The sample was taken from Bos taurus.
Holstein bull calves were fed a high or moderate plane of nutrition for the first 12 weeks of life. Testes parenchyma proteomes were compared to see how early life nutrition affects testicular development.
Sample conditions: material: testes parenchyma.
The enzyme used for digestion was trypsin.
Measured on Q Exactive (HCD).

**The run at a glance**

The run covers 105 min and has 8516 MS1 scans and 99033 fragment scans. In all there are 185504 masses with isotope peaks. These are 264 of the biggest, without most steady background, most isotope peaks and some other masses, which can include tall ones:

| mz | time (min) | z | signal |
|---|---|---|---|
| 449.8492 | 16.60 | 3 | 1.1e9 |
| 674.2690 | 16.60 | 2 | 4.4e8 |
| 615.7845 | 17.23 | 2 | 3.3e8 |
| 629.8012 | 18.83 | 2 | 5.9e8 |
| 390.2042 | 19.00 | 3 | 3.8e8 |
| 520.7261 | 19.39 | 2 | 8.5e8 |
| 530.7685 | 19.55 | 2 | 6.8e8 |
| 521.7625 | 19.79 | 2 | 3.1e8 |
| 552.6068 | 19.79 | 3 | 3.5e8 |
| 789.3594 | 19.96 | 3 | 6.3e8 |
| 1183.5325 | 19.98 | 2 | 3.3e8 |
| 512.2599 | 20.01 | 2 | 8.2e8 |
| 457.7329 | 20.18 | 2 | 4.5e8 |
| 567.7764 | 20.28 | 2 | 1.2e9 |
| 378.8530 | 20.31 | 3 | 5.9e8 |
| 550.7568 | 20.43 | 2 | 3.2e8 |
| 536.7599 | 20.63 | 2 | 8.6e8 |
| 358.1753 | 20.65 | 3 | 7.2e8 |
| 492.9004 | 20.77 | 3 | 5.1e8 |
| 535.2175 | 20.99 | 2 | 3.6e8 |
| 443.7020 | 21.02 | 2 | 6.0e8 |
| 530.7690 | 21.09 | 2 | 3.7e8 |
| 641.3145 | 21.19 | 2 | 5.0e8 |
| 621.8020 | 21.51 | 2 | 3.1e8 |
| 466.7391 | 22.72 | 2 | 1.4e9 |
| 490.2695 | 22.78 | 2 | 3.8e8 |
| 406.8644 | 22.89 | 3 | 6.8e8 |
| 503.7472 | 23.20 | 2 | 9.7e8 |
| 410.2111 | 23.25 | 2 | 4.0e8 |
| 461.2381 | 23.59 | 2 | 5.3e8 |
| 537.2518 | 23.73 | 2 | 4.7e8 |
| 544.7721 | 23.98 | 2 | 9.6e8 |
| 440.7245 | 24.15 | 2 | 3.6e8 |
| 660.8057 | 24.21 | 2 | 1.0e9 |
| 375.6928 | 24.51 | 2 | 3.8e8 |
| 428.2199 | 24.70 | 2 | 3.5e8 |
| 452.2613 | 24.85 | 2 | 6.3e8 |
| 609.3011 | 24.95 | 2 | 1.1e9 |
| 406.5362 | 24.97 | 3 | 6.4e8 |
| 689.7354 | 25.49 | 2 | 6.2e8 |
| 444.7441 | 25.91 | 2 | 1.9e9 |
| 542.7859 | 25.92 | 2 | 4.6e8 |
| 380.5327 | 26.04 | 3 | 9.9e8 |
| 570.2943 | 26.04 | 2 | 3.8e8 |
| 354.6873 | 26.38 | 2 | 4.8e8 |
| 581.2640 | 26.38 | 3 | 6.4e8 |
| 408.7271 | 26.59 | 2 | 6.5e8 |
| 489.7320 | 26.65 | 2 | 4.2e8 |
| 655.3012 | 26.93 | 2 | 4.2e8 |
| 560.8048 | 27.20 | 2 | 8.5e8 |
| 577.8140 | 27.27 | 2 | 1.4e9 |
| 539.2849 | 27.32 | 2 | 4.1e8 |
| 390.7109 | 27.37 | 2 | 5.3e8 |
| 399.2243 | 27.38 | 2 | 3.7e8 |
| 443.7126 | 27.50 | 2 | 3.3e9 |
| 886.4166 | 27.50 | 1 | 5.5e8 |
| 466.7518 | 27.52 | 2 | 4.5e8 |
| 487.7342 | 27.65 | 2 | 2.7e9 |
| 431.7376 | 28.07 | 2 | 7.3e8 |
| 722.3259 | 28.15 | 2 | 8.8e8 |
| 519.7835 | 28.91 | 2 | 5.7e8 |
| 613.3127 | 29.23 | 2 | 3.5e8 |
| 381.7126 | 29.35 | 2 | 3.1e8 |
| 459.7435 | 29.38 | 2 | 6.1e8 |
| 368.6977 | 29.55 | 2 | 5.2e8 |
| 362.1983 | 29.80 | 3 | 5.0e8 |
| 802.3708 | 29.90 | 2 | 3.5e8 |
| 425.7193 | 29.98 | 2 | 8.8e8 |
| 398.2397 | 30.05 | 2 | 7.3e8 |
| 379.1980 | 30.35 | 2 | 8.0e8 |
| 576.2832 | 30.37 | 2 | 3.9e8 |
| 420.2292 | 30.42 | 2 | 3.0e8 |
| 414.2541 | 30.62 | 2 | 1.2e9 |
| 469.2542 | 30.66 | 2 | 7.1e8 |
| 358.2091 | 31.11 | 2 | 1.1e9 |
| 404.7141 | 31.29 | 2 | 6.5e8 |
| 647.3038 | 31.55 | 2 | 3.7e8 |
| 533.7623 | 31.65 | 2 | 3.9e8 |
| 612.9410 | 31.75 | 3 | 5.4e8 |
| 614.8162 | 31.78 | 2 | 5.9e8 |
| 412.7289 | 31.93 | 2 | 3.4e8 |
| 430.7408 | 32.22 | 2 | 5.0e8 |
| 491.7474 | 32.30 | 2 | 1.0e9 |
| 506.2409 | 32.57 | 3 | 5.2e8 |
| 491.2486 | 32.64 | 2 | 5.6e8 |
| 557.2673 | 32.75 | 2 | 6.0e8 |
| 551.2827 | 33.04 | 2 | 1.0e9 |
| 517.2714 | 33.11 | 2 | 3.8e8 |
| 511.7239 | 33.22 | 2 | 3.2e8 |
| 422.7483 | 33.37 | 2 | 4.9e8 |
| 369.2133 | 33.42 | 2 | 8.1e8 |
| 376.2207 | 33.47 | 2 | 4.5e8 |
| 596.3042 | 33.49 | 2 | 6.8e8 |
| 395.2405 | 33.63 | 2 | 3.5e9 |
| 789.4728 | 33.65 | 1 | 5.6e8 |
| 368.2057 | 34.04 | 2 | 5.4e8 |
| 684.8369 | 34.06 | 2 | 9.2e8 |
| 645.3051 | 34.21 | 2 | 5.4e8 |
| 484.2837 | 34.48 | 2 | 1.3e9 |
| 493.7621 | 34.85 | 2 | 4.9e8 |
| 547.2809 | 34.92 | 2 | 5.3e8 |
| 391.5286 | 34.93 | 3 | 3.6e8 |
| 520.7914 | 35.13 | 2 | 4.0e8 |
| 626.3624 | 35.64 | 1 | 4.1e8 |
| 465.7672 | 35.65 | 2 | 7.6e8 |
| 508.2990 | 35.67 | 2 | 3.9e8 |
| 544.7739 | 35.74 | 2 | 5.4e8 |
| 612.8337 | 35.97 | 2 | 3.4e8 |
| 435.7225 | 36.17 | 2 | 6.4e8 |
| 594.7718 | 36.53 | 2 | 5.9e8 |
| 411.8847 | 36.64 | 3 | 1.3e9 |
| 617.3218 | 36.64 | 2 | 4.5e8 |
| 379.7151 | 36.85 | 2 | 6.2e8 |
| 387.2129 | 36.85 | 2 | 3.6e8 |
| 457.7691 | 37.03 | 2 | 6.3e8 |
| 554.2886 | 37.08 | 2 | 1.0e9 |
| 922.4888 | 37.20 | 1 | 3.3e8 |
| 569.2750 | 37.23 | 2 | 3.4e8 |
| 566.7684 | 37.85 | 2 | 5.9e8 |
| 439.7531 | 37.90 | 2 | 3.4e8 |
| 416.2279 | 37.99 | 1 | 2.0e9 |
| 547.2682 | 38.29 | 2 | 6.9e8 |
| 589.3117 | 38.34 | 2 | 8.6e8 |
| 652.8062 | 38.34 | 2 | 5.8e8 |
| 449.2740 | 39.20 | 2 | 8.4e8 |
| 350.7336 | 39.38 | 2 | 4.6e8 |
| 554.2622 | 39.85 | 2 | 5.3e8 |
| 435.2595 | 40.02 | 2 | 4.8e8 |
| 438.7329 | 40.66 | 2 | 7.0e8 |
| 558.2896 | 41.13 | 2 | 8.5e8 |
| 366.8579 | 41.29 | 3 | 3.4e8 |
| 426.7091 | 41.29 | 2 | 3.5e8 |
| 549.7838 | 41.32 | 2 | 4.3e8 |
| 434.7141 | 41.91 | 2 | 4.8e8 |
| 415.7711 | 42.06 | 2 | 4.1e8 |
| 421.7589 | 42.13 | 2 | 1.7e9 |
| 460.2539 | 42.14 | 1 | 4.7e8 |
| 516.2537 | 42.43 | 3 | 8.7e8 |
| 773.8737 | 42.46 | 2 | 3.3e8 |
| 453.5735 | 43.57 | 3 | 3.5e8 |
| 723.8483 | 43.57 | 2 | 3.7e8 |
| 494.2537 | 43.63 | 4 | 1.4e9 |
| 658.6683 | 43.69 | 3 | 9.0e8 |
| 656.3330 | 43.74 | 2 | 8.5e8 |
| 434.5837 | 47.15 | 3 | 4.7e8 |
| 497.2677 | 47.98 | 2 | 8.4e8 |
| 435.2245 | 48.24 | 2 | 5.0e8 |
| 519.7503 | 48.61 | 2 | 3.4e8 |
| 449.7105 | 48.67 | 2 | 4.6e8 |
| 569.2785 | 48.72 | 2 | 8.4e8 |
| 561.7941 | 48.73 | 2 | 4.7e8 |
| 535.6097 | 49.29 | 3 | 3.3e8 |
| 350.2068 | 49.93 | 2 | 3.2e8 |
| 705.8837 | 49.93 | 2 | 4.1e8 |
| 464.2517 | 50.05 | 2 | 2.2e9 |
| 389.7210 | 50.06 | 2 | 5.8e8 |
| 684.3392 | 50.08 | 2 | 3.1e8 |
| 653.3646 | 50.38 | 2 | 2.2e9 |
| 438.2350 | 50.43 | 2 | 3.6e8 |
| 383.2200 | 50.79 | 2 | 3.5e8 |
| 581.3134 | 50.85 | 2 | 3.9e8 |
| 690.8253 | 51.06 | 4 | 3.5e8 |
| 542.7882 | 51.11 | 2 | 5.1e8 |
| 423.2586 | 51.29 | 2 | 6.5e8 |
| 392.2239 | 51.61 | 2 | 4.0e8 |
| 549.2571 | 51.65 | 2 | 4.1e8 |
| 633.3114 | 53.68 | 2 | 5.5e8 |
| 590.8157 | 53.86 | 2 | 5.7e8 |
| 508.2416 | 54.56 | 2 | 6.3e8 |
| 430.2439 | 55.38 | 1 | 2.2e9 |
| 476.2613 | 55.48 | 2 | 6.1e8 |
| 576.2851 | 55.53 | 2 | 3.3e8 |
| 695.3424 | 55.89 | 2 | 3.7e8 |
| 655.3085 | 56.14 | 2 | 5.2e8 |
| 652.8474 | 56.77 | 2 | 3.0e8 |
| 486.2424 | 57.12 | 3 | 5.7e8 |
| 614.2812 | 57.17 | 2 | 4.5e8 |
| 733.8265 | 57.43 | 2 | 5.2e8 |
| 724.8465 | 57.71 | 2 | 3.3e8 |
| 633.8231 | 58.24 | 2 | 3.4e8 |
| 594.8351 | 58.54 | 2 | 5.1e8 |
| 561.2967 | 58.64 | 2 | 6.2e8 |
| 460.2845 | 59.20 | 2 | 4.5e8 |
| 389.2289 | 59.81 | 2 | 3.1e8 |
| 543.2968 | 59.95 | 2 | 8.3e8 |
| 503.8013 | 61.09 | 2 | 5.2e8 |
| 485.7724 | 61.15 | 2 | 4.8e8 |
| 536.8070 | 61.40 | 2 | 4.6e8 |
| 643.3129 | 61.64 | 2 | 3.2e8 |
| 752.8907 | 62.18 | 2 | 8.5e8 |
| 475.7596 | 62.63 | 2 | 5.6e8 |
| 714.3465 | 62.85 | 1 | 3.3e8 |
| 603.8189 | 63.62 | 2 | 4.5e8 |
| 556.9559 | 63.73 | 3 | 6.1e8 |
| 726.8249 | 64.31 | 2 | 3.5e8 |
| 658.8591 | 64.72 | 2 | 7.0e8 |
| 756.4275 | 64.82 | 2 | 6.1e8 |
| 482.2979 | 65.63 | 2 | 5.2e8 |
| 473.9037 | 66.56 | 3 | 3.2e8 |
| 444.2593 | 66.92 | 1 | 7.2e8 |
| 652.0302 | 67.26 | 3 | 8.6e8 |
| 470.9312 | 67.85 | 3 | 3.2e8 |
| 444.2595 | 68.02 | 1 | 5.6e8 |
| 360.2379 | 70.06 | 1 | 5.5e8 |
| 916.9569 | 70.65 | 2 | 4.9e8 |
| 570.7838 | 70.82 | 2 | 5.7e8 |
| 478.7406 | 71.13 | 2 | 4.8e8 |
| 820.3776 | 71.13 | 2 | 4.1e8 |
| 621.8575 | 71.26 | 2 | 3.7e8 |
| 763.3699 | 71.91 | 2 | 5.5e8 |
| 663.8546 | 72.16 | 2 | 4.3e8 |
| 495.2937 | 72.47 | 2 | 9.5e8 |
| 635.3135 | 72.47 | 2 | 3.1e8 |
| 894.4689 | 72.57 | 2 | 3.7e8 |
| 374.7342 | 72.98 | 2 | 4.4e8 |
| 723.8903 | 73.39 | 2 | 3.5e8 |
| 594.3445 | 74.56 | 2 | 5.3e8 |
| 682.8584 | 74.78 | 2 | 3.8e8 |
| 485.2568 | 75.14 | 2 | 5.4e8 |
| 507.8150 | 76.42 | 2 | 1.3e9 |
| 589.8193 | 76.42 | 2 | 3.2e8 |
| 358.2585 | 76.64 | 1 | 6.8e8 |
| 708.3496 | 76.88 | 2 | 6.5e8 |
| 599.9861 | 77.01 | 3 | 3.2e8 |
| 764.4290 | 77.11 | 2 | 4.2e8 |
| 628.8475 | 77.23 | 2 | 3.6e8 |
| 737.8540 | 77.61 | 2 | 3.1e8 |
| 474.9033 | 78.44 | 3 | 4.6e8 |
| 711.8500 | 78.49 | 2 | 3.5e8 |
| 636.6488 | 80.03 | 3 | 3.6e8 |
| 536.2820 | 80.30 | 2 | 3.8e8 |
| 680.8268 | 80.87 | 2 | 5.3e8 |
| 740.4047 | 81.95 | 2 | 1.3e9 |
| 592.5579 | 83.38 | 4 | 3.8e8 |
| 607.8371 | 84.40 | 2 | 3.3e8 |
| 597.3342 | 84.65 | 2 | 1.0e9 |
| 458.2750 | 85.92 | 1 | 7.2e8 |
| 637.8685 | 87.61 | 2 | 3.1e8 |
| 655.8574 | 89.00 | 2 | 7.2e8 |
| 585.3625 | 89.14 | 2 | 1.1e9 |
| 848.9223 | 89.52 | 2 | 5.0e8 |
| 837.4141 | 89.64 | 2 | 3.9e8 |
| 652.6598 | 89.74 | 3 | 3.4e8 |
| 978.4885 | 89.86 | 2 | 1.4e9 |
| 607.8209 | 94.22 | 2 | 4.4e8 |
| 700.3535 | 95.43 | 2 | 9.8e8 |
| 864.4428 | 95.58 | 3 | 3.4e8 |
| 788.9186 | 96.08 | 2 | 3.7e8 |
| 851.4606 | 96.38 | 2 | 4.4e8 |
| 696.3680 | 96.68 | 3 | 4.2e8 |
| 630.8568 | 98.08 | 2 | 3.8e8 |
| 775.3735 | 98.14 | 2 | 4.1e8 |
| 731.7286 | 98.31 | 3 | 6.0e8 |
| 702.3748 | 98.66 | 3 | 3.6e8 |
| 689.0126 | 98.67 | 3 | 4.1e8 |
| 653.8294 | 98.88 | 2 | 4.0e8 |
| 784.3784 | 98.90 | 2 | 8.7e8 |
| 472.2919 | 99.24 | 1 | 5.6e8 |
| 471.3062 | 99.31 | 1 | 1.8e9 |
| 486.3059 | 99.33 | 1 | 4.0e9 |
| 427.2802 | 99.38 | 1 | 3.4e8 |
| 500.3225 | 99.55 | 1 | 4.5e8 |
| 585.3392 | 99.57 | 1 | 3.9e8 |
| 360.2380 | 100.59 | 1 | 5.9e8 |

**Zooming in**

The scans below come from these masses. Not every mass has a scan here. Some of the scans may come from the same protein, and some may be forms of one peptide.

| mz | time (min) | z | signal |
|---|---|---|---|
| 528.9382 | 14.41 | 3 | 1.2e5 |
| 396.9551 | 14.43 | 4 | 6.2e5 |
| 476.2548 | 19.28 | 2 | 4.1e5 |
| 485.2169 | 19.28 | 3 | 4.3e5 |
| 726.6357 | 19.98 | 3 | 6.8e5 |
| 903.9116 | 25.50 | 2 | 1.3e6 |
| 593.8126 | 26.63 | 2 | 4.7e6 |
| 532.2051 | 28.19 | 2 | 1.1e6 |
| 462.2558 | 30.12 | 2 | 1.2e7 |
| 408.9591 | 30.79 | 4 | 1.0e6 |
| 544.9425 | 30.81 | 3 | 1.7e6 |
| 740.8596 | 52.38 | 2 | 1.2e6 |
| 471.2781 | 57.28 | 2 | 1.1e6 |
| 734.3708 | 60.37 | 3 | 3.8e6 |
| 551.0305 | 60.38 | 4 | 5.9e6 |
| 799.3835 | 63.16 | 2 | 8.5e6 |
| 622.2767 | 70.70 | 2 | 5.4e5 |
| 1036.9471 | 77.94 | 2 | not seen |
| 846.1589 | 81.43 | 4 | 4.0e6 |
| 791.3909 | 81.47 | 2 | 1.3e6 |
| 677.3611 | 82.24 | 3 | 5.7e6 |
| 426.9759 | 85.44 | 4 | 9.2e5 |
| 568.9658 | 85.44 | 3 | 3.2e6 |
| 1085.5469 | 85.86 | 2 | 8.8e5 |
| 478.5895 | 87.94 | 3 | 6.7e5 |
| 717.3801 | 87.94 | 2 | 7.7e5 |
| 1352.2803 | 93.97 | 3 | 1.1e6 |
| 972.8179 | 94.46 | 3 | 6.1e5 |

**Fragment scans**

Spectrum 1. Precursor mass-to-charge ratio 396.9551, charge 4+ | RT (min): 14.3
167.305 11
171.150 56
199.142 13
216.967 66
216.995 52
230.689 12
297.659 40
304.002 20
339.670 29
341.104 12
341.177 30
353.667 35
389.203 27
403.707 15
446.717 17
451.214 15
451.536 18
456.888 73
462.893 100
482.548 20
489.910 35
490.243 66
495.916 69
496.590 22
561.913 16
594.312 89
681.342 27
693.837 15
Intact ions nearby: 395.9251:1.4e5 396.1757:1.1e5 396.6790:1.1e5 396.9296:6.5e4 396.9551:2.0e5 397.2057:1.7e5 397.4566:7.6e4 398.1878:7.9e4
Explained peaks: y5 at 594.312 | y5++ at 297.659 | y6 at 681.342 | y6++ at 341.177 | y12++ at 693.837 | y12+++ at 462.893 | y13+++ at 495.916 | b2 at 199.142 | a2 at 171.150
Leading candidate: VVGPREEHSPHRQG
Certainty: probable
From: Pre-B-cell leukemia transcription factor-interacting protein 1 (PBXIP1, A6QLY7)

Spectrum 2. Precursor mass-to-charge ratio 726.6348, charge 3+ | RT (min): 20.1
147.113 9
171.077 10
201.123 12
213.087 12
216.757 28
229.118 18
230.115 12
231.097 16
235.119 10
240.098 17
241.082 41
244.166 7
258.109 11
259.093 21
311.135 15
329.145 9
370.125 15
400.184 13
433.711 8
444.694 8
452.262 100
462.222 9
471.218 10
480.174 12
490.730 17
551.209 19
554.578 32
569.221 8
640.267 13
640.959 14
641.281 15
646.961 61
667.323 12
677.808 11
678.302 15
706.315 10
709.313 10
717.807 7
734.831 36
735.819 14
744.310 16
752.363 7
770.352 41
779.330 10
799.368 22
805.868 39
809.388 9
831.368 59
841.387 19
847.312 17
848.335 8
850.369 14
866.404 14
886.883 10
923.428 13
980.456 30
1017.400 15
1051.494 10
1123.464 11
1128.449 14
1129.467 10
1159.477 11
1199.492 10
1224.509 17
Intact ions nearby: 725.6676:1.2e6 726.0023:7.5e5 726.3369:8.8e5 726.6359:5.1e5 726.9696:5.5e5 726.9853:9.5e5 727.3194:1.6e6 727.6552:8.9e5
Explained peaks: y1 at 147.113 | y12++ at 709.313 | y14++ at 831.368 | b2 at 259.093 | y14-CH4SO++ at 799.368 | y15-H2O++ at 886.883 | b2-H2O at 241.082 | b3-H2O at 370.125 | a2 at 231.097
Leading candidate: EEEEPM[+15.9949]DTSSVNHTEHYK
Certainty: possible
From: Heterogeneous nuclear ribonucleoprotein R (HNRNPR, A0AAA9S1S4), if the peptide is right

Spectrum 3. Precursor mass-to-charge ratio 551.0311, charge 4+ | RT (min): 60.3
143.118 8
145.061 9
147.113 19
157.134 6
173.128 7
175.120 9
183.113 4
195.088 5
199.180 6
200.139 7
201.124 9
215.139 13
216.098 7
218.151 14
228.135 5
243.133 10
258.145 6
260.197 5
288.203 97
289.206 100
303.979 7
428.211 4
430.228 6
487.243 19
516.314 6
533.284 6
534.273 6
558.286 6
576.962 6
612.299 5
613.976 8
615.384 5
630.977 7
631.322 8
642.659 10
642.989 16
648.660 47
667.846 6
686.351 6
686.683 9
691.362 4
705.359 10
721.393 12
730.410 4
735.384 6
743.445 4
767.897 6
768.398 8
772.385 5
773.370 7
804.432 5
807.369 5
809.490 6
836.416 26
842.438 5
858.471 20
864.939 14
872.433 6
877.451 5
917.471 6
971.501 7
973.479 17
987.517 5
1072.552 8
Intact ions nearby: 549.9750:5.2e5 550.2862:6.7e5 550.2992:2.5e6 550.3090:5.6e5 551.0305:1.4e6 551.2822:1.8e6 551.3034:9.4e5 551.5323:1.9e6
Explained peaks: y1 at 147.113 | y2 at 218.151 | y7 at 721.393 | y8 at 836.416 | y9 at 973.479 | y9++ at 487.243 | y10 at 1072.552 | y12++ at 667.846 | y14++ at 767.897 | y16++ at 864.939 | y16+++ at 576.962 | y18+++ at 648.660 | y19+++ at 686.351 | y20+++ at 705.359 | b2 at 145.061 | b3 at 258.145 | y2-H2O at 200.139 | y2-NH3 at 201.124 | y19+++ M+1 at 686.683 | y14++ M+1 at 768.398
Leading candidate: SGISQGHTVYVVHDGFEGLAK
Certainty: confident
From: ATP-dependent 6-phosphofructokinase, liver type (PFKL, A1A4J1)

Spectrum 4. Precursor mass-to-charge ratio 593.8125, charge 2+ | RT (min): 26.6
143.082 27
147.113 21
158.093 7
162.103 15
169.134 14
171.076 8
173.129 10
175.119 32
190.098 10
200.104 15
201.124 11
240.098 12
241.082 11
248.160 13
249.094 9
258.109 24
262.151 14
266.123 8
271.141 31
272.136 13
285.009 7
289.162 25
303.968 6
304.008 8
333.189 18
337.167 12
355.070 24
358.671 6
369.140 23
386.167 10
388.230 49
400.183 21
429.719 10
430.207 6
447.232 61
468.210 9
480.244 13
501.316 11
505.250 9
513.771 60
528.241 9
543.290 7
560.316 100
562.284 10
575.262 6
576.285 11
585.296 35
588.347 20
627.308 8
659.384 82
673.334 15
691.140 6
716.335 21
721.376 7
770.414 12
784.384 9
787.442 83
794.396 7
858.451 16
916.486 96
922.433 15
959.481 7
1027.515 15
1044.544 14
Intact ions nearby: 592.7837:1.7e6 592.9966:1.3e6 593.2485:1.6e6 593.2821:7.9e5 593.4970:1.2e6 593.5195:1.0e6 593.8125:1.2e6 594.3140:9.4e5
Explained peaks: y1 at 175.119 | y2 at 262.151 | y3 at 333.189 | y4 at 447.232 | y5 at 560.316 | y6 at 659.384 | y7 at 787.442 | y8 at 916.486 | y9 at 1044.544 | b2 at 143.082 | b3 at 271.141 | b4 at 400.183 | b5 at 528.241 | b6 at 627.308 | y1-NH3 at 158.093 | y4-NH3 at 430.207 | y5-NH3 at 543.290 | y7-NH3 at 770.414 | y9-NH3 at 1027.515 | y9-H2O++ at 513.771 | parent-NH3++ at 585.296 | internal AQ at 200.104 | internal QE-H2O at 240.098 | internal QE at 258.109 | internal QEQ at 386.167
Leading candidate: AAQEQVLNASR
Certainty: confident
From: DnaJ homolog subfamily C member 2 (DNAJC2, Q1RMH9)

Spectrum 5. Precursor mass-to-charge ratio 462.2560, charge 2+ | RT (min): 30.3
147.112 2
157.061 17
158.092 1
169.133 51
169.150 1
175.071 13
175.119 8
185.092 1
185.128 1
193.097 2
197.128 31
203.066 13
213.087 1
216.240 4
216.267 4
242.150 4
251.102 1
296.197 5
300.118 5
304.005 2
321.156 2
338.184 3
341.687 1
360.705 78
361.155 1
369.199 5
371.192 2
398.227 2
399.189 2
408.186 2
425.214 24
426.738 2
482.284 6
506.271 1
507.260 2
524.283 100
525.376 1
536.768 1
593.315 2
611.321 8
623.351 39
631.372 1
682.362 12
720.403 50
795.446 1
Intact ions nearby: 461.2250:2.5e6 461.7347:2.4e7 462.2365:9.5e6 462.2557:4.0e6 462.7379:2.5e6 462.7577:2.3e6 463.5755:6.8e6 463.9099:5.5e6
Explained peaks: y1 at 175.119 | y3 at 369.199 | y4 at 482.284 | y5 at 611.321 | y6 at 682.362 | y6++ at 341.687 | y7 at 795.446 | y7++ at 398.227 | y8++ at 426.738 | b3 at 242.150 | y1-NH3 at 158.092 | y5-H2O at 593.315
Leading candidate: AGLAELGHR
Certainty: probable
From: Pre-B-cell leukemia transcription factor-interacting protein 1 (PBXIP1, A6QLY7)
Further peaks fit a co-eluting peptide: SDPVVSYR (2+), giving b2 at 203.066 | b3 at 300.118 | y2 at 338.184 | b4 at 399.189 | y3 at 425.214 | y4 at 524.283 | y5 at 623.351 | y6 at 720.403

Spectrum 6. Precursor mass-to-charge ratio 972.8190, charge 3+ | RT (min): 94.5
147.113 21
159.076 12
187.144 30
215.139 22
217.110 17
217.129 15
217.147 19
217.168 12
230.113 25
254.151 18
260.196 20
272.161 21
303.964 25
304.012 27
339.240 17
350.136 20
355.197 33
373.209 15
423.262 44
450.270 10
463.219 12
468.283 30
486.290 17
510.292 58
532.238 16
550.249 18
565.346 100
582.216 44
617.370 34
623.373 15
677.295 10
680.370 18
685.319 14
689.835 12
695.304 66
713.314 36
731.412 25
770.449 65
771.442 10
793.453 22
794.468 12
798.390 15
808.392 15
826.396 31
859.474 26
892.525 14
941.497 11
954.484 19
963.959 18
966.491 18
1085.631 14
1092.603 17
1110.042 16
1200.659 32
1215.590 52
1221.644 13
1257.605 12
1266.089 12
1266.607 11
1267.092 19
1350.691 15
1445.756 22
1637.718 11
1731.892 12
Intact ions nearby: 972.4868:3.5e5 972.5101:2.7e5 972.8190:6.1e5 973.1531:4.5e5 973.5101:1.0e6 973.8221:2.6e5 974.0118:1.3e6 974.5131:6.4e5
Explained peaks: y1 at 147.113 | y5 at 565.346 | y6 at 680.370 | y7 at 793.453 | y8 at 892.525 | y10 at 1092.603 | y11 at 1221.644 | y12 at 1350.691 | y22++ at 1215.590 | y23++ at 1266.089 | b3 at 272.161 | b5 at 486.290 | b3-H2O at 254.151 | b5-H2O at 468.283 | internal GTIT at 373.209
Leading candidate: LGTITPDGADVYSFQEEEAVLDPHLAK picked at isotope +1
Certainty: probable
From: Ubiquitin carboxyl-terminal hydrolase 13 (USP13, E1BMF7)

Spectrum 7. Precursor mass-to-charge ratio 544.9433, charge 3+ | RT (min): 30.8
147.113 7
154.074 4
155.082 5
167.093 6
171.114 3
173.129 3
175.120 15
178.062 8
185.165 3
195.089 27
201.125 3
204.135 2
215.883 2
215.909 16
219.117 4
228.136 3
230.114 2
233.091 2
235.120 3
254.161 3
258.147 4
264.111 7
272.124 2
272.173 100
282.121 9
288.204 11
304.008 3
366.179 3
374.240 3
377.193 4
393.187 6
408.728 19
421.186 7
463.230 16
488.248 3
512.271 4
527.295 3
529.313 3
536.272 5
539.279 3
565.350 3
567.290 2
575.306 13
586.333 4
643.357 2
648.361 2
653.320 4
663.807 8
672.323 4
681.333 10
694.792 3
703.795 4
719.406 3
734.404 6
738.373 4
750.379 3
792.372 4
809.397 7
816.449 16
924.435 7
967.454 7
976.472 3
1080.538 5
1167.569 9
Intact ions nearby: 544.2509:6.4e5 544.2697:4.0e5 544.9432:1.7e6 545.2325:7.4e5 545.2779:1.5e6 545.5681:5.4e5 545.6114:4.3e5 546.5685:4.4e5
Explained peaks: y1 at 175.120 | y2 at 272.173 | y6 at 734.404 | y10 at 1080.538 | b2 at 195.089 | b3 at 282.121 | b14++ at 681.333 | y2-H2O at 254.161 | b3-H2O at 264.111 | b4-H2O at 377.193 | b14-H2O++ at 672.323 | a2 at 167.093 | internal LG at 171.114 | internal SL-CO at 173.129 | internal SL at 201.125 | internal GTA at 230.114 | internal PH at 235.120 | internal SLG at 258.147 | internal HLD at 366.179 | internal PHLD at 463.230
Leading candidate: GHSLGTASSTPHLDPR
Certainty: probable
From: Deubiquitinating protein VCPIP1 (VCPIP1, E1BCH9)

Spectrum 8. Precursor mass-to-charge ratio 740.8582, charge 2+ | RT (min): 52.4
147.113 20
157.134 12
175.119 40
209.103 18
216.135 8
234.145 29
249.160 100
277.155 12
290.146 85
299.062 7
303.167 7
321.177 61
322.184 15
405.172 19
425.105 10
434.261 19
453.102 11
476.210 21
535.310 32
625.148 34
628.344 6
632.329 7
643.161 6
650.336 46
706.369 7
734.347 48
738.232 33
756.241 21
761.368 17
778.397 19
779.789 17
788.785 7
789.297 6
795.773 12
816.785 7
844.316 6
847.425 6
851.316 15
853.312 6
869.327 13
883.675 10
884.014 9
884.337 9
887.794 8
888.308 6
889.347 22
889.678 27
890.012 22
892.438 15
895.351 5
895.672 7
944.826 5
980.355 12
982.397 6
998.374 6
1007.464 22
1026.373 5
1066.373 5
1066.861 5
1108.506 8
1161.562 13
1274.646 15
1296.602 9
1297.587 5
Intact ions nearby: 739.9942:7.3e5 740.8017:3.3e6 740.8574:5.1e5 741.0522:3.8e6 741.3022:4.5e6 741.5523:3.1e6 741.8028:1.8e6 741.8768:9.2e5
Explained peaks: y1 at 175.119 | y2 at 290.146 | y6 at 734.347 | y7 at 847.425 | y8 at 1007.464 | y9 at 1108.506 | a2 at 157.134
Leading candidate: AISTTC[+57.0215]IPSYPDR
Certainty: confident
From: Phosducin-like protein 3 (PDCL3, Q0VCW8)

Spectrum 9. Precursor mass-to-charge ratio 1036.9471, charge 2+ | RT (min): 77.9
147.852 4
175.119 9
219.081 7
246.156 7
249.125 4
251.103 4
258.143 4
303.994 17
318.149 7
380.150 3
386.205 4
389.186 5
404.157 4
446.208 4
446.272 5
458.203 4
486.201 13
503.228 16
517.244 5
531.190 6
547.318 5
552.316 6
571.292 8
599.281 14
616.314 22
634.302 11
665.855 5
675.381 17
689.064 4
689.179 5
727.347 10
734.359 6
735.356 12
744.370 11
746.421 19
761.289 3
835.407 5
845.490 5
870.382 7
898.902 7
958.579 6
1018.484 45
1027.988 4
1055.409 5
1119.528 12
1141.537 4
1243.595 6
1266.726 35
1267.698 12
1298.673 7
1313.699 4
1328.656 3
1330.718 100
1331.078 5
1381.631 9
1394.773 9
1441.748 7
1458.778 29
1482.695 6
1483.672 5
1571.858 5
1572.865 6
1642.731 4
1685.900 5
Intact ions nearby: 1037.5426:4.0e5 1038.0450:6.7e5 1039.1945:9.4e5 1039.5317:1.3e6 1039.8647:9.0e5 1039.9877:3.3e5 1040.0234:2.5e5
Explained peaks: y5 at 634.302 | y6 at 735.356 | y8 at 1018.484 | y9 at 1119.528 | y11 at 1381.631 | y12 at 1482.695 | y13 at 1642.731 | y14++ at 870.382 | y15++ at 898.902 | b9 at 1055.409 | y2-NH3 at 258.143 | y3-H2O at 386.205 | a2 at 249.125
Leading candidate: FEGPC[+57.0215]TDFTPWTTEEQK
Certainty: confident
From: DnaJ homolog subfamily C member 2 (DNAJC2, Q1RMH9)
Further peaks fit a co-eluting peptide: VAM[+15.9949]ANIQPQM[+15.9949]LVAGATSIAR (2+), giving y1 at 175.119 | y2 at 246.156 | b3 at 318.149 | b4 at 389.186 | y4 at 446.272 | b5 at 503.228 | y5 at 547.318 | b6 at 616.314 | y7 at 675.381 | b7 at 744.370 | y8 at 746.421 | y9 at 845.490 | y13 at 1330.718 | y14 at 1458.778 | y15 at 1571.858 | y16 at 1685.900

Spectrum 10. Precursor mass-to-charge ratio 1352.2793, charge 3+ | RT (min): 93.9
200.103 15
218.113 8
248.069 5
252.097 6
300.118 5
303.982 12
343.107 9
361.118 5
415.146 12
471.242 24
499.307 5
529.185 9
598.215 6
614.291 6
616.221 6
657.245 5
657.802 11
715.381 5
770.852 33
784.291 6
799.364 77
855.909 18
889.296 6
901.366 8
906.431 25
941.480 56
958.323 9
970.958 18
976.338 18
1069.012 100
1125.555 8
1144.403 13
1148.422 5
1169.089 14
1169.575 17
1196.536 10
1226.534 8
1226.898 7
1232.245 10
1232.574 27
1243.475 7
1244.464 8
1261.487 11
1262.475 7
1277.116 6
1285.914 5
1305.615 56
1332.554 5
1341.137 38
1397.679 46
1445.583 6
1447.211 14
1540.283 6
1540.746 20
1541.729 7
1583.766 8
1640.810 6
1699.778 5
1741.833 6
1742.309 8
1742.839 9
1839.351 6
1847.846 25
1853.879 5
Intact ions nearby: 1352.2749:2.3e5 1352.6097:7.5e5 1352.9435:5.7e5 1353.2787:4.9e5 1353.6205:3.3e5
Explained peaks: y4 at 499.307 | y6 at 715.381 | y8 at 941.480 | y8++ at 471.242 | y11++ at 614.291 | y12++ at 657.802 | y14++ at 770.852 | y15++ at 799.364 | y16++ at 855.909 | y17++ at 906.431 | y18++ at 970.958 | y20++ at 1069.012 | y21++ at 1125.555 | y22++ at 1169.089 | y24++ at 1277.116 | y25++ at 1305.615 | y26++ at 1341.137 | y27++ at 1397.679 | y28++ at 1447.211 | y30++ at 1583.766 | y31++ at 1640.810 | y33++ at 1741.833 | y35++ at 1847.846 | y35+++ at 1232.245 | b3 at 361.118 | b8 at 889.296 | b9 at 976.338 | b11 at 1261.487 | b13 at 1445.583 | y35-NH3++ at 1839.351 | b3-H2O at 343.107 | b9-H2O at 958.323 | b10-H2O at 1144.403 | b11-H2O at 1243.475 | b11-NH3 at 1244.464 | internal SC[+57.0215] at 248.069 | internal PDS at 300.118 | internal PDSD at 415.146 | internal PDSDN at 529.185 | internal PDSDNS at 616.221 | y35+++ M+1 at 1232.574
Leading candidate: [+42.0106]-ASC[+57.0215]PDSDNSWVLAGSESLPVETLGPESGNDPESERAPR
Certainty: confident
From: Pre-B-cell leukemia transcription factor-interacting protein 1 (PBXIP1, A6QLY7)

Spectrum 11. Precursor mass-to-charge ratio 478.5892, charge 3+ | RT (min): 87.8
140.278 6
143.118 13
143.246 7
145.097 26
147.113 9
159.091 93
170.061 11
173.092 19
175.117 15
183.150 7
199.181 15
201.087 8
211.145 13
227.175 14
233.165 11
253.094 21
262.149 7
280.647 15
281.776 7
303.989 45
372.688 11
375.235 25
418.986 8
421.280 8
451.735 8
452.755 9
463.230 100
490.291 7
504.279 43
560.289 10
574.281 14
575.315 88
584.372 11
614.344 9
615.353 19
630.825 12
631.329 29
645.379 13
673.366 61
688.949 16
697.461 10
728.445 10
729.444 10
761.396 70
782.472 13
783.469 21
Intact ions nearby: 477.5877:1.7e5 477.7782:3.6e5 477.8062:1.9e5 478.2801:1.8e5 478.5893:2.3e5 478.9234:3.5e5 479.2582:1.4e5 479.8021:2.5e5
Explained peaks: y1 at 175.117 | y2 at 262.149 | y3 at 375.235 | y4 at 504.279 | y5 at 575.315 | y6 at 761.396 | b2 at 253.094 | b4 at 463.230 | b5 at 560.289 | b5++ at 280.647 | b6 at 673.366 | y6-NH3++ at 372.688 | internal AE-CO at 173.092 | internal PL-CO at 183.150 | internal AE at 201.087 | internal PL at 211.145 | internal PLPL at 421.280 | Imm-W at 159.091
Leading candidate: HDPLPLWAELSR
Certainty: confident
From: Pre-B-cell leukemia transcription factor-interacting protein 1 (PBXIP1, A6QLY7)

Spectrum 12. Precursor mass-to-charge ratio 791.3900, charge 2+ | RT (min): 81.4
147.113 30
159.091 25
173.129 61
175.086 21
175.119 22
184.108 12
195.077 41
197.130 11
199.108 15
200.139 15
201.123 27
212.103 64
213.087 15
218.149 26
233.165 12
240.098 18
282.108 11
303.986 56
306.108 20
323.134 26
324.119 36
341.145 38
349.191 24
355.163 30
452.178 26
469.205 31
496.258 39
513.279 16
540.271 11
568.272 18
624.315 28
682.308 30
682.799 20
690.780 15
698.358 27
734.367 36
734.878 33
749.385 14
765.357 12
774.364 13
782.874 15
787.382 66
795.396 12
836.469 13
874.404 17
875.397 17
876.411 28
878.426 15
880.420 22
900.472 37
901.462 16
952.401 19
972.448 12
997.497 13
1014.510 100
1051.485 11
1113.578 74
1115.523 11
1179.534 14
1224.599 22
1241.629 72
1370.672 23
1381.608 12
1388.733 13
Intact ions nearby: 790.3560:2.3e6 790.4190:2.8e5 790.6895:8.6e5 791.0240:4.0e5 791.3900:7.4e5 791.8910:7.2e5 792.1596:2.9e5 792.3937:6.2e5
Explained peaks: y1 at 147.113 | y2 at 218.149 | y3 at 349.191 | y4 at 496.258 | y5 at 624.315 | y6 at 787.382 | y7 at 900.472 | y8 at 1014.510 | y9 at 1113.578 | y10 at 1241.629 | y11 at 1370.672 | y12++ at 734.367 | b2 at 212.103 | b3 at 341.145 | b4 at 469.205 | b5 at 568.272 | b6 at 682.308 | b7 at 795.396 | y2-H2O at 200.139 | y2-NH3 at 201.123 | y10-NH3 at 1224.599 | b2-NH3 at 195.077 | b3-H2O at 323.134 | b3-NH3 at 324.119 | b4-NH3 at 452.178 | a2 at 184.108 | parent-NH3++ at 782.874 | internal PEQ at 355.163
Leading candidate: NPEQVNLYQFMAK
Certainty: confident
From: Methionine--tRNA ligase, cytoplasmic (MARS1, Q2T9L8)

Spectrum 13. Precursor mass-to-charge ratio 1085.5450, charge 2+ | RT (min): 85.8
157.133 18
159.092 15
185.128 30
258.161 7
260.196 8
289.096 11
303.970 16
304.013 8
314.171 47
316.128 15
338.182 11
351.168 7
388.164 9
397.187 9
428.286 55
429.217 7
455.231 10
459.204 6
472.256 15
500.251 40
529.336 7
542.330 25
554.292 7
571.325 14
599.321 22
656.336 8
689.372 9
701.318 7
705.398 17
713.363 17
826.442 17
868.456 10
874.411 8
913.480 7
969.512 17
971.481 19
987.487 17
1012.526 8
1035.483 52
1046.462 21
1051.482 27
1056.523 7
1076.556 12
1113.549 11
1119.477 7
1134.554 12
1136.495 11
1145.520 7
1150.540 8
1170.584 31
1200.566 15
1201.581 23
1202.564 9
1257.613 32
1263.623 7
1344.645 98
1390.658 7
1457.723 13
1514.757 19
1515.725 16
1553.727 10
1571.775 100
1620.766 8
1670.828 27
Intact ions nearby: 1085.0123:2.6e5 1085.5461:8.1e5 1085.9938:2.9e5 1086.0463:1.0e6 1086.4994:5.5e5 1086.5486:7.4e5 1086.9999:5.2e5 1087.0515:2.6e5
Explained peaks: y2 at 260.196 | y4 at 428.286 | y5 at 542.330 | y6 at 705.398 | y7 at 868.456 | y8 at 969.512 | y9 at 1056.523 | y10 at 1113.549 | y11 at 1170.584 | y12 at 1257.613 | y13 at 1344.645 | y14 at 1457.723 | y15 at 1514.757 | y16 at 1571.775 | y17 at 1670.828 | b2 at 185.128 | b3 at 314.171 | b4 at 500.251 | b5 at 599.321 | b6 at 656.336 | b7 at 713.363 | b8 at 826.442 | b9 at 913.480 | b13 at 1201.581 | a2 at 157.133 | a4 at 472.256 | a5 at 571.325 | parent-H2O++ at 1076.556 | internal EW at 316.128 | Imm-W at 159.092
Leading candidate: ALEWVGGISSGGSTYYNPALK
Certainty: likely

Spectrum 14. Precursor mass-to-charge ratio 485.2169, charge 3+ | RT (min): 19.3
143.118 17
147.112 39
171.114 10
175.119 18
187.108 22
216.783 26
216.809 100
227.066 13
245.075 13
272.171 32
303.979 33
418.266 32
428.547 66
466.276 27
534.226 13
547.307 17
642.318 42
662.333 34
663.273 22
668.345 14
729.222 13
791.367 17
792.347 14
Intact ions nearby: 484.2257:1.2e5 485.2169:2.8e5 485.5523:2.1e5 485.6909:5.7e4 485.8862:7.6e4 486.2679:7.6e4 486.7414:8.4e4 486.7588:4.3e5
Explained peaks: y1 at 147.112 | y4 at 418.266 | y5 at 547.307 | y6 at 662.333 | y7 at 791.367 | b4 at 534.226 | b5 at 663.273
Leading candidate: KM[+15.9949]EEEEDESALK
Certainty: confident
From: DNA replication licensing factor MCM6 (MCM6, Q2KIZ8)

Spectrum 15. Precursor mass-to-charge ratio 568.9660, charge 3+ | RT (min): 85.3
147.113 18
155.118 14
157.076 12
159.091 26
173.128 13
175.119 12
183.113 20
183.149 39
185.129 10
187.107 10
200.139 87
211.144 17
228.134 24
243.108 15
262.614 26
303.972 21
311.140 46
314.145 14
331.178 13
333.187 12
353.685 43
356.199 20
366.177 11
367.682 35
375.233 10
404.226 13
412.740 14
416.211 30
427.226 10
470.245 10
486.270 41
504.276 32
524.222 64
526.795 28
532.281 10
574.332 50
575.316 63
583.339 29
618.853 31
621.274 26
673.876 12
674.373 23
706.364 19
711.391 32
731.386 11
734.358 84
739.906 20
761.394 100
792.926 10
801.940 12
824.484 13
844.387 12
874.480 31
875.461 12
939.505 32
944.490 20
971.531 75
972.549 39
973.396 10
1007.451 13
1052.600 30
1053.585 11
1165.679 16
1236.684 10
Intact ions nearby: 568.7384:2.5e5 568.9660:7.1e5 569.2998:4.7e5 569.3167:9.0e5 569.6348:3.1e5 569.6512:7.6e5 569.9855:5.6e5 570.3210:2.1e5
Against scan 11, this peptide measures about 271.13 Da heavier. The peaks in common include scan 11's y1, y3, y4, y5 and y6. Moved by the same mass, divided by the ion's charge: scan 11's b2 to 524.222 (b4 here), b4 to 734.358 (b6 here), b5++ to 416.211 (b7++ here), b6 to 944.490 (b8 here).
Explained peaks: y1 at 175.119 | y3 at 375.233 | y4 at 504.276 | y5 at 575.316 | y6 at 761.394 | y7 at 874.480 | y8 at 971.531 | y8++ at 486.270 | b4 at 524.222 | b4++ at 262.614 | b5 at 621.274 | b5++ at 311.140 | b6 at 734.358 | b6++ at 367.682 | b7++ at 416.211 | b8 at 944.490 | a6 at 706.364 | internal PL-CO at 183.149 | internal PL at 211.144 | Imm-W at 159.091
Leading candidate: DRHDPLPLWAELSR
Certainty: confident
From: Pre-B-cell leukemia transcription factor-interacting protein 1 (PBXIP1, A6QLY7)
Further peaks fit a co-eluting peptide: NLNQALLDLHGLASAR (3+), giving b2 at 228.134 | y3 at 333.187 | y4 at 404.226 | y6 at 574.332 | y7 at 711.391 | y9 at 939.505

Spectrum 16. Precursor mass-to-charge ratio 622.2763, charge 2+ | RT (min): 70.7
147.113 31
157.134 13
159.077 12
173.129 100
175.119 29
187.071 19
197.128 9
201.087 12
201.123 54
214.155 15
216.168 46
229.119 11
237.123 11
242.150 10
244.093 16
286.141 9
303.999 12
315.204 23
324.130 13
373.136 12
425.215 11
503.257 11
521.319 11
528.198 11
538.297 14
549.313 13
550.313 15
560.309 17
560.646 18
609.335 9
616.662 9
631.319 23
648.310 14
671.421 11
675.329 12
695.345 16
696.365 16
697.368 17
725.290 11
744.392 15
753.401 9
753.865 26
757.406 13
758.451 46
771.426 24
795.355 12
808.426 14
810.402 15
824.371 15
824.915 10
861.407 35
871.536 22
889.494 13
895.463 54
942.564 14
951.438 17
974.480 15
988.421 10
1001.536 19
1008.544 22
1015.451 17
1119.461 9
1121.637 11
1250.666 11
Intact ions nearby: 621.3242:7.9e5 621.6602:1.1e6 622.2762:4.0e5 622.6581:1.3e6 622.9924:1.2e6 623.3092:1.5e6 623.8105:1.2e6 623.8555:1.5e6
Explained peaks: y1 at 175.119 | y4 at 648.310 | y5 at 795.355 | y7 at 1015.451 | b2 at 229.119 | b3 at 286.141 | y7-CH4SO at 951.438 | a2 at 201.123
Leading candidate: DLGYM[+15.9949]YFYR
Certainty: probable
From: Ubiquitin carboxyl-terminal hydrolase 13 (USP13, E1BMF7)
Further peaks fit a co-eluting peptide: SLQDTAELLSLENHPAK (3+), giving y1 at 147.113 | y3 at 315.204 | y6 at 695.345 | y8 at 895.463 | y9 at 1008.544 | y10 at 1121.637

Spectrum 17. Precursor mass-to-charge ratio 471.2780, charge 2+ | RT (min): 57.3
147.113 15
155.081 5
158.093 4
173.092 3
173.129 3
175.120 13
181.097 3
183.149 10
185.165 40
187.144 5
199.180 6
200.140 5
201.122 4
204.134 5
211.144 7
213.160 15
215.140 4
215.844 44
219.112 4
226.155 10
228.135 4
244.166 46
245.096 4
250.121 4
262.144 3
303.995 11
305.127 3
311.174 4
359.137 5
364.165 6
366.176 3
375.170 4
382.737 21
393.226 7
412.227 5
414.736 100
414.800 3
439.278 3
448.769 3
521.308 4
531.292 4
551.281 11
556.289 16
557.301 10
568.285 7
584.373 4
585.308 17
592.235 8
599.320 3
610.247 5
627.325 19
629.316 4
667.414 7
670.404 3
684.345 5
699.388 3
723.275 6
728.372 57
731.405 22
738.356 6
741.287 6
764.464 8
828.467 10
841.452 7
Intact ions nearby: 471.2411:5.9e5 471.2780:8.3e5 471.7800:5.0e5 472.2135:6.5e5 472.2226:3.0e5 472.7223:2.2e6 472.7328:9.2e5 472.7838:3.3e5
Explained peaks: y1 at 147.113 | y2 at 244.166 | y5 at 584.373 | y6 at 731.405 | y7 at 828.467 | y7++ at 414.736 | b2 at 211.144 | b5 at 585.308 | y2-H2O at 226.155 | y6-CH4SO at 667.414 | y7-CH4SO at 764.464 | y7-CH4SO++ at 382.737 | b5-CH4SO at 521.308 | b5-NH3 at 568.285 | a2 at 183.149 | parent-CH4SO++ at 439.278 | internal PM[+15.9949]N at 359.137 | internal M[+15.9949]NL at 375.170
Leading candidate: LPM[+15.9949]NLLPK
Certainty: confident
From: Deubiquitinating protein VCPIP1 (VCPIP1, E1BCH9)
Further peaks fit a co-eluting peptide: VLTAYAFR (2+), giving y1 at 175.120 | b2 at 213.160 | y3 at 393.226 | y4 at 556.289 | y5 at 627.325 | y6 at 728.372 | y7 at 841.452

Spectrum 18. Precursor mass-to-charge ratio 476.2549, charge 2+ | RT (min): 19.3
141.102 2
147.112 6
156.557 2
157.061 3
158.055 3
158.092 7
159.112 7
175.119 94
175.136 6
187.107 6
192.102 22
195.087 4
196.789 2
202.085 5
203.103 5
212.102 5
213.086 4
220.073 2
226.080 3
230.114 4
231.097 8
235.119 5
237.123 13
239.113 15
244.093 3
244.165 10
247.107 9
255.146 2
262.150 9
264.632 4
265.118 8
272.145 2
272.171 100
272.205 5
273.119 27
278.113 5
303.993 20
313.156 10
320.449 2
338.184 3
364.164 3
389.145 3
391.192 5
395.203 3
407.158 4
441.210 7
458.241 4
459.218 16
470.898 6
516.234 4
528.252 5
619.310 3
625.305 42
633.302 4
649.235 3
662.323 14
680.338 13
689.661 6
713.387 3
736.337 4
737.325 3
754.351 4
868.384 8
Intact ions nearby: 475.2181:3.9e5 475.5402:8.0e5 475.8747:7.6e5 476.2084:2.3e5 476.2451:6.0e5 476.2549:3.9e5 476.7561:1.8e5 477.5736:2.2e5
Explained peaks: y1 at 175.119 | y2 at 272.171 | y4 at 458.241 | y7 at 713.387 | b2 at 239.113 | b3 at 338.184 | b4 at 395.203 | b7 at 680.338 | y1-NH3 at 158.092 | y2-NH3 at 255.146 | y4-NH3 at 441.210 | b7-H2O at 662.323 | internal DP at 213.086
Leading candidate: HTVGVADPR
Certainty: confident
From: Serine/threonine-protein kinase SIK3 (SIK3, F1MXE2)
Further peaks fit a co-eluting peptide: YTEYNEPHESR (3+), giving y2 at 262.150 | b2 at 265.118 | y3 at 391.192 | y4 at 528.252 | y5 at 625.305 | y6 at 754.351 | y7 at 868.384

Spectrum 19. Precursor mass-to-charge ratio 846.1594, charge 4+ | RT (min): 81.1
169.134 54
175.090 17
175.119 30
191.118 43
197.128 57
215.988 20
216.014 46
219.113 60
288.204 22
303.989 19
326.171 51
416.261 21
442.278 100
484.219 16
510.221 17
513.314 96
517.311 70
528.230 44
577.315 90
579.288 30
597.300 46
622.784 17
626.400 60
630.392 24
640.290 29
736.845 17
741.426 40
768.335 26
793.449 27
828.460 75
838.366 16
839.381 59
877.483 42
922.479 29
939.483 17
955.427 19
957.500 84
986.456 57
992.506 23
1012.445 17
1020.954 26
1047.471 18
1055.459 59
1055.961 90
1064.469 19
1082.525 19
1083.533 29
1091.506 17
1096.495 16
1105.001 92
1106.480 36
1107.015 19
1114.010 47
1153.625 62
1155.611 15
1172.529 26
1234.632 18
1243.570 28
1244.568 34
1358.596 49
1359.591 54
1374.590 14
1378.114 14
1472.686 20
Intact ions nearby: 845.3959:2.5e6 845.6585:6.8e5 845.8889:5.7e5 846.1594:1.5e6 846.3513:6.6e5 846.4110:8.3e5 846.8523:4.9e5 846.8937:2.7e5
Explained peaks: no assignments
Leading candidate: no peptide assigned
Part of the spectrum fits: SGTHTLPVEQGDMQGHFSMSVPVESDIAPVAR (4+), giving y1 at 175.119 | y4 at 442.278 | y5 at 513.314 | b6 at 597.300 | y6 at 626.400 | y7 at 741.426 | y8 at 828.460 | y9 at 957.500 | y11 at 1153.625

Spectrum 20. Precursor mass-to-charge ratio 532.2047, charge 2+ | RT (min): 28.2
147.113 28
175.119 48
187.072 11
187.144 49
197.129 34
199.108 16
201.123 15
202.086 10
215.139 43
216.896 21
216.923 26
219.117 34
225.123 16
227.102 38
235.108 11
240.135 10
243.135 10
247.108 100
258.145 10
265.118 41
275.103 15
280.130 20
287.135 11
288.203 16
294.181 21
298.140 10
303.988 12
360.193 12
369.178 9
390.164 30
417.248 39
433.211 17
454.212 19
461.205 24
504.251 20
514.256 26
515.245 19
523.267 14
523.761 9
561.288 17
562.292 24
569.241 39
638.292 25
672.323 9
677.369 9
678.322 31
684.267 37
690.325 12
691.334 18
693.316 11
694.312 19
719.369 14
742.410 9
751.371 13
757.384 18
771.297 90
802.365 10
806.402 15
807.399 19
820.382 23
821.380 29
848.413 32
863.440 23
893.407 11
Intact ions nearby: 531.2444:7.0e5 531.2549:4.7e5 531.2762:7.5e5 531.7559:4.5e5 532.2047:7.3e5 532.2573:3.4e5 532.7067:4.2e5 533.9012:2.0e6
Explained peaks: y1 at 147.113 | y2 at 294.181 | y3 at 454.212 | y4 at 569.241 | y5 at 684.267 | y6 at 771.297 | b2-H2O at 275.103 | a2 at 265.118
Leading candidate: EYSDDC[+57.0215]FK
Certainty: confident
From: Lysosomal Pro-X carboxypeptidase (PRCP, Q2TA14)

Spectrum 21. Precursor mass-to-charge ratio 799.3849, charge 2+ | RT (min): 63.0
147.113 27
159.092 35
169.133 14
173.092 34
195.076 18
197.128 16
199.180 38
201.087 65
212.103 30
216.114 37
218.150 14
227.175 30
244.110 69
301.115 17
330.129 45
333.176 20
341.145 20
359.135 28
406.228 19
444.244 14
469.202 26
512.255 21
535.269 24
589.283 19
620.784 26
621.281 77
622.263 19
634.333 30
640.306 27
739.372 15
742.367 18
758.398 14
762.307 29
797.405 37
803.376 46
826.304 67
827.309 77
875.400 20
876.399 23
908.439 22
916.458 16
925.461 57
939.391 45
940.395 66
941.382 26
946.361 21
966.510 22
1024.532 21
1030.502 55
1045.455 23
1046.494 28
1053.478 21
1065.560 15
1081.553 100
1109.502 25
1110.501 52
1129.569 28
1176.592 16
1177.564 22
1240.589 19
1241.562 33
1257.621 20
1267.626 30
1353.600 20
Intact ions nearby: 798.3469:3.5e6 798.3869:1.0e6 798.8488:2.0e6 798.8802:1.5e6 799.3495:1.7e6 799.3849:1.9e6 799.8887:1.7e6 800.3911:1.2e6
Relative to scan 12, this peptide measures about 15.99 Da heavier. The peaks in common include that scan's b2, b3, b4, y1 and y2. Shifted by that mass: scan 12's y4 to 512.255, y5 to 640.306, y6 to 803.376, y7 to 916.458, y8 to 1030.502.
Explained peaks: y1 at 147.113 | y2 at 218.150 | y4 at 512.255 | y5 at 640.306 | y6 at 803.376 | y7 at 916.458 | y8 at 1030.502 | y9 at 1129.569 | y10 at 1257.621 | y12++ at 742.367 | b2 at 212.103 | b3 at 341.145 | b4 at 469.202 | y6-CH4SO at 739.372 | y10-NH3 at 1240.589 | b2-NH3 at 195.076
Leading candidate: NPEQVNLYQFM[+15.9949]AK
Certainty: confident
From: Methionine--tRNA ligase, cytoplasmic (MARS1, Q2T9L8)
Further peaks fit a co-eluting peptide: GWDQGLLGM[+15.9949]C[+57.0215]EGEK (2+), giving b2 at 244.110 | y3 at 333.176 | b3 at 359.135 | y7 at 826.304 | y8 at 939.391 | y10 at 1109.502

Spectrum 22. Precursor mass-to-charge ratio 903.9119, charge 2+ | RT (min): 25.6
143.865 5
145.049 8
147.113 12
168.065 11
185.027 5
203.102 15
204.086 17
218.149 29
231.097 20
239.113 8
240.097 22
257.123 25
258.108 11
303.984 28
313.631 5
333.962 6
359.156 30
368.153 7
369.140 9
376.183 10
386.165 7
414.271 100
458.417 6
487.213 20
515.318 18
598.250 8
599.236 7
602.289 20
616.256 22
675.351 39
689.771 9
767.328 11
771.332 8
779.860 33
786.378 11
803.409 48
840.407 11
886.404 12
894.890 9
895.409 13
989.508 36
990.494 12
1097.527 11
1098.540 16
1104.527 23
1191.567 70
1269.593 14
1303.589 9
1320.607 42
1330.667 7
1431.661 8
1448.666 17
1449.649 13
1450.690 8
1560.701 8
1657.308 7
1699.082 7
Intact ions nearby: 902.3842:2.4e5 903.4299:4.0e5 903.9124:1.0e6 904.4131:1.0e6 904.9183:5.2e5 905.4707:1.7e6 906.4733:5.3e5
Explained peaks: y1 at 147.113 | y2 at 218.149 | y4 at 414.271 | y5 at 515.318 | y6 at 675.351 | y7 at 803.409 | y9 at 989.508 | y10 at 1104.527 | y11 at 1191.567 | y12 at 1320.607 | y13 at 1448.666 | b2 at 231.097 | b3 at 359.156 | b4 at 487.213 | b5 at 616.256 | y7-NH3 at 786.378 | y12-NH3 at 1303.589 | y14-H2O++ at 779.860 | b5-H2O at 598.250 | b5-NH3 at 599.236 | a2 at 203.102 | internal EQ-H2O at 240.097 | internal QQ at 257.123 | internal EQ at 258.108 | internal EQQ-H2O at 368.153 | internal EQQ at 386.165
Leading candidate: TEQQESDSVQC[+57.0215]TPVAK
Certainty: confident
From: Nucleus accumbens associated 1 (NACC1, A0A3Q1LRL0)

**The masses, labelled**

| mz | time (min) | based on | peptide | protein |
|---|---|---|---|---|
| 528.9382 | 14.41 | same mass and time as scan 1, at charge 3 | VVGPREEHSPHRQG | PBXIP1 |
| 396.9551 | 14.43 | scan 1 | VVGPREEHSPHRQG | PBXIP1 |
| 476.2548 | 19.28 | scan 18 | HTVGVADPR | SIK3 |
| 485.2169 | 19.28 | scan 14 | KM[+15.9949]EEEEDESALK | MCM6 |
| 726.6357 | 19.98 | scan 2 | EEEEPM[+15.9949]DTSSVNHTEHYK (uncertain) | HNRNPR, if the peptide is right |
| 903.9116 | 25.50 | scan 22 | TEQQESDSVQC[+57.0215]TPVAK | NACC1 |
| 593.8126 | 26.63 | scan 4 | AAQEQVLNASR | DNAJC2 |
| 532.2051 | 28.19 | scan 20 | EYSDDC[+57.0215]FK | PRCP |
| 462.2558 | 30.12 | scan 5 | AGLAELGHR | PBXIP1 |
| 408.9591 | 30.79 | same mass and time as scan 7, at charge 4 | GHSLGTASSTPHLDPR | VCPIP1 |
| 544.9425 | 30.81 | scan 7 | GHSLGTASSTPHLDPR | VCPIP1 |
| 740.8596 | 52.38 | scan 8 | AISTTC[+57.0215]IPSYPDR | PDCL3 |
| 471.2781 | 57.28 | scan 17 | LPM[+15.9949]NLLPK | VCPIP1 |
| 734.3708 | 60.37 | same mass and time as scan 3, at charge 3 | SGISQGHTVYVVHDGFEGLAK | PFKL |
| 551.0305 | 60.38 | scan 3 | SGISQGHTVYVVHDGFEGLAK | PFKL |
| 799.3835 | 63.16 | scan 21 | NPEQVNLYQFM[+15.9949]AK | MARS1 |
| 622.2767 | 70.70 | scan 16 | DLGYM[+15.9949]YFYR | USP13 |
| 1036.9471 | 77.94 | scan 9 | FEGPC[+57.0215]TDFTPWTTEEQK | DNAJC2 |
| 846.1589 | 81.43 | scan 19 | no label | - |
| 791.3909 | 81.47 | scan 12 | NPEQVNLYQFMAK | MARS1 |
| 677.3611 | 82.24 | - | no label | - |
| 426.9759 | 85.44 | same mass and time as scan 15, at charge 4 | DRHDPLPLWAELSR | PBXIP1 |
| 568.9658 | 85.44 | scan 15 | DRHDPLPLWAELSR | PBXIP1 |
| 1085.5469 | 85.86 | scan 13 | ALEWVGGISSGGSTYYNPALK (uncertain) | - |
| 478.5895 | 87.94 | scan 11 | HDPLPLWAELSR | PBXIP1 |
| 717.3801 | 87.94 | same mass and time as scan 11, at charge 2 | HDPLPLWAELSR | PBXIP1 |
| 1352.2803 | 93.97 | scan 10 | [+42.0106]-ASC[+57.0215]PDSDNSWVLAGSESLPVETLGPESGNDPESERAPR | PBXIP1 |
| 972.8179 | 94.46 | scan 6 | LGTITPDGADVYSFQEEEAVLDPHLAK picked at isotope +1 | USP13 |

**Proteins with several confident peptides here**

- Scans 1, 5, 10, 11 and 15: 5 peptides of Pre-B-cell leukemia transcription factor-interacting protein 1 (PBXIP1, A6QLY7). These scans cover residues 2-39, 430-438, 567-580 and 714-727 of its 727 residues.
- Scans 4 and 9: 2 peptides of DnaJ homolog subfamily C member 2 (DNAJC2, Q1RMH9). These scans cover residues 544-560 and 608-618 of its 621 residues.
- Scans 6 and 16: 2 peptides of Ubiquitin carboxyl-terminal hydrolase 13 (USP13, E1BMF7). These scans cover residues 260-286 and 851-859 of its 863 residues.
- Scans 7 and 17: 2 peptides of Deubiquitinating protein VCPIP1 (VCPIP1, E1BCH9). These scans cover residues 370-377 and 1030-1045 of its 1223 residues.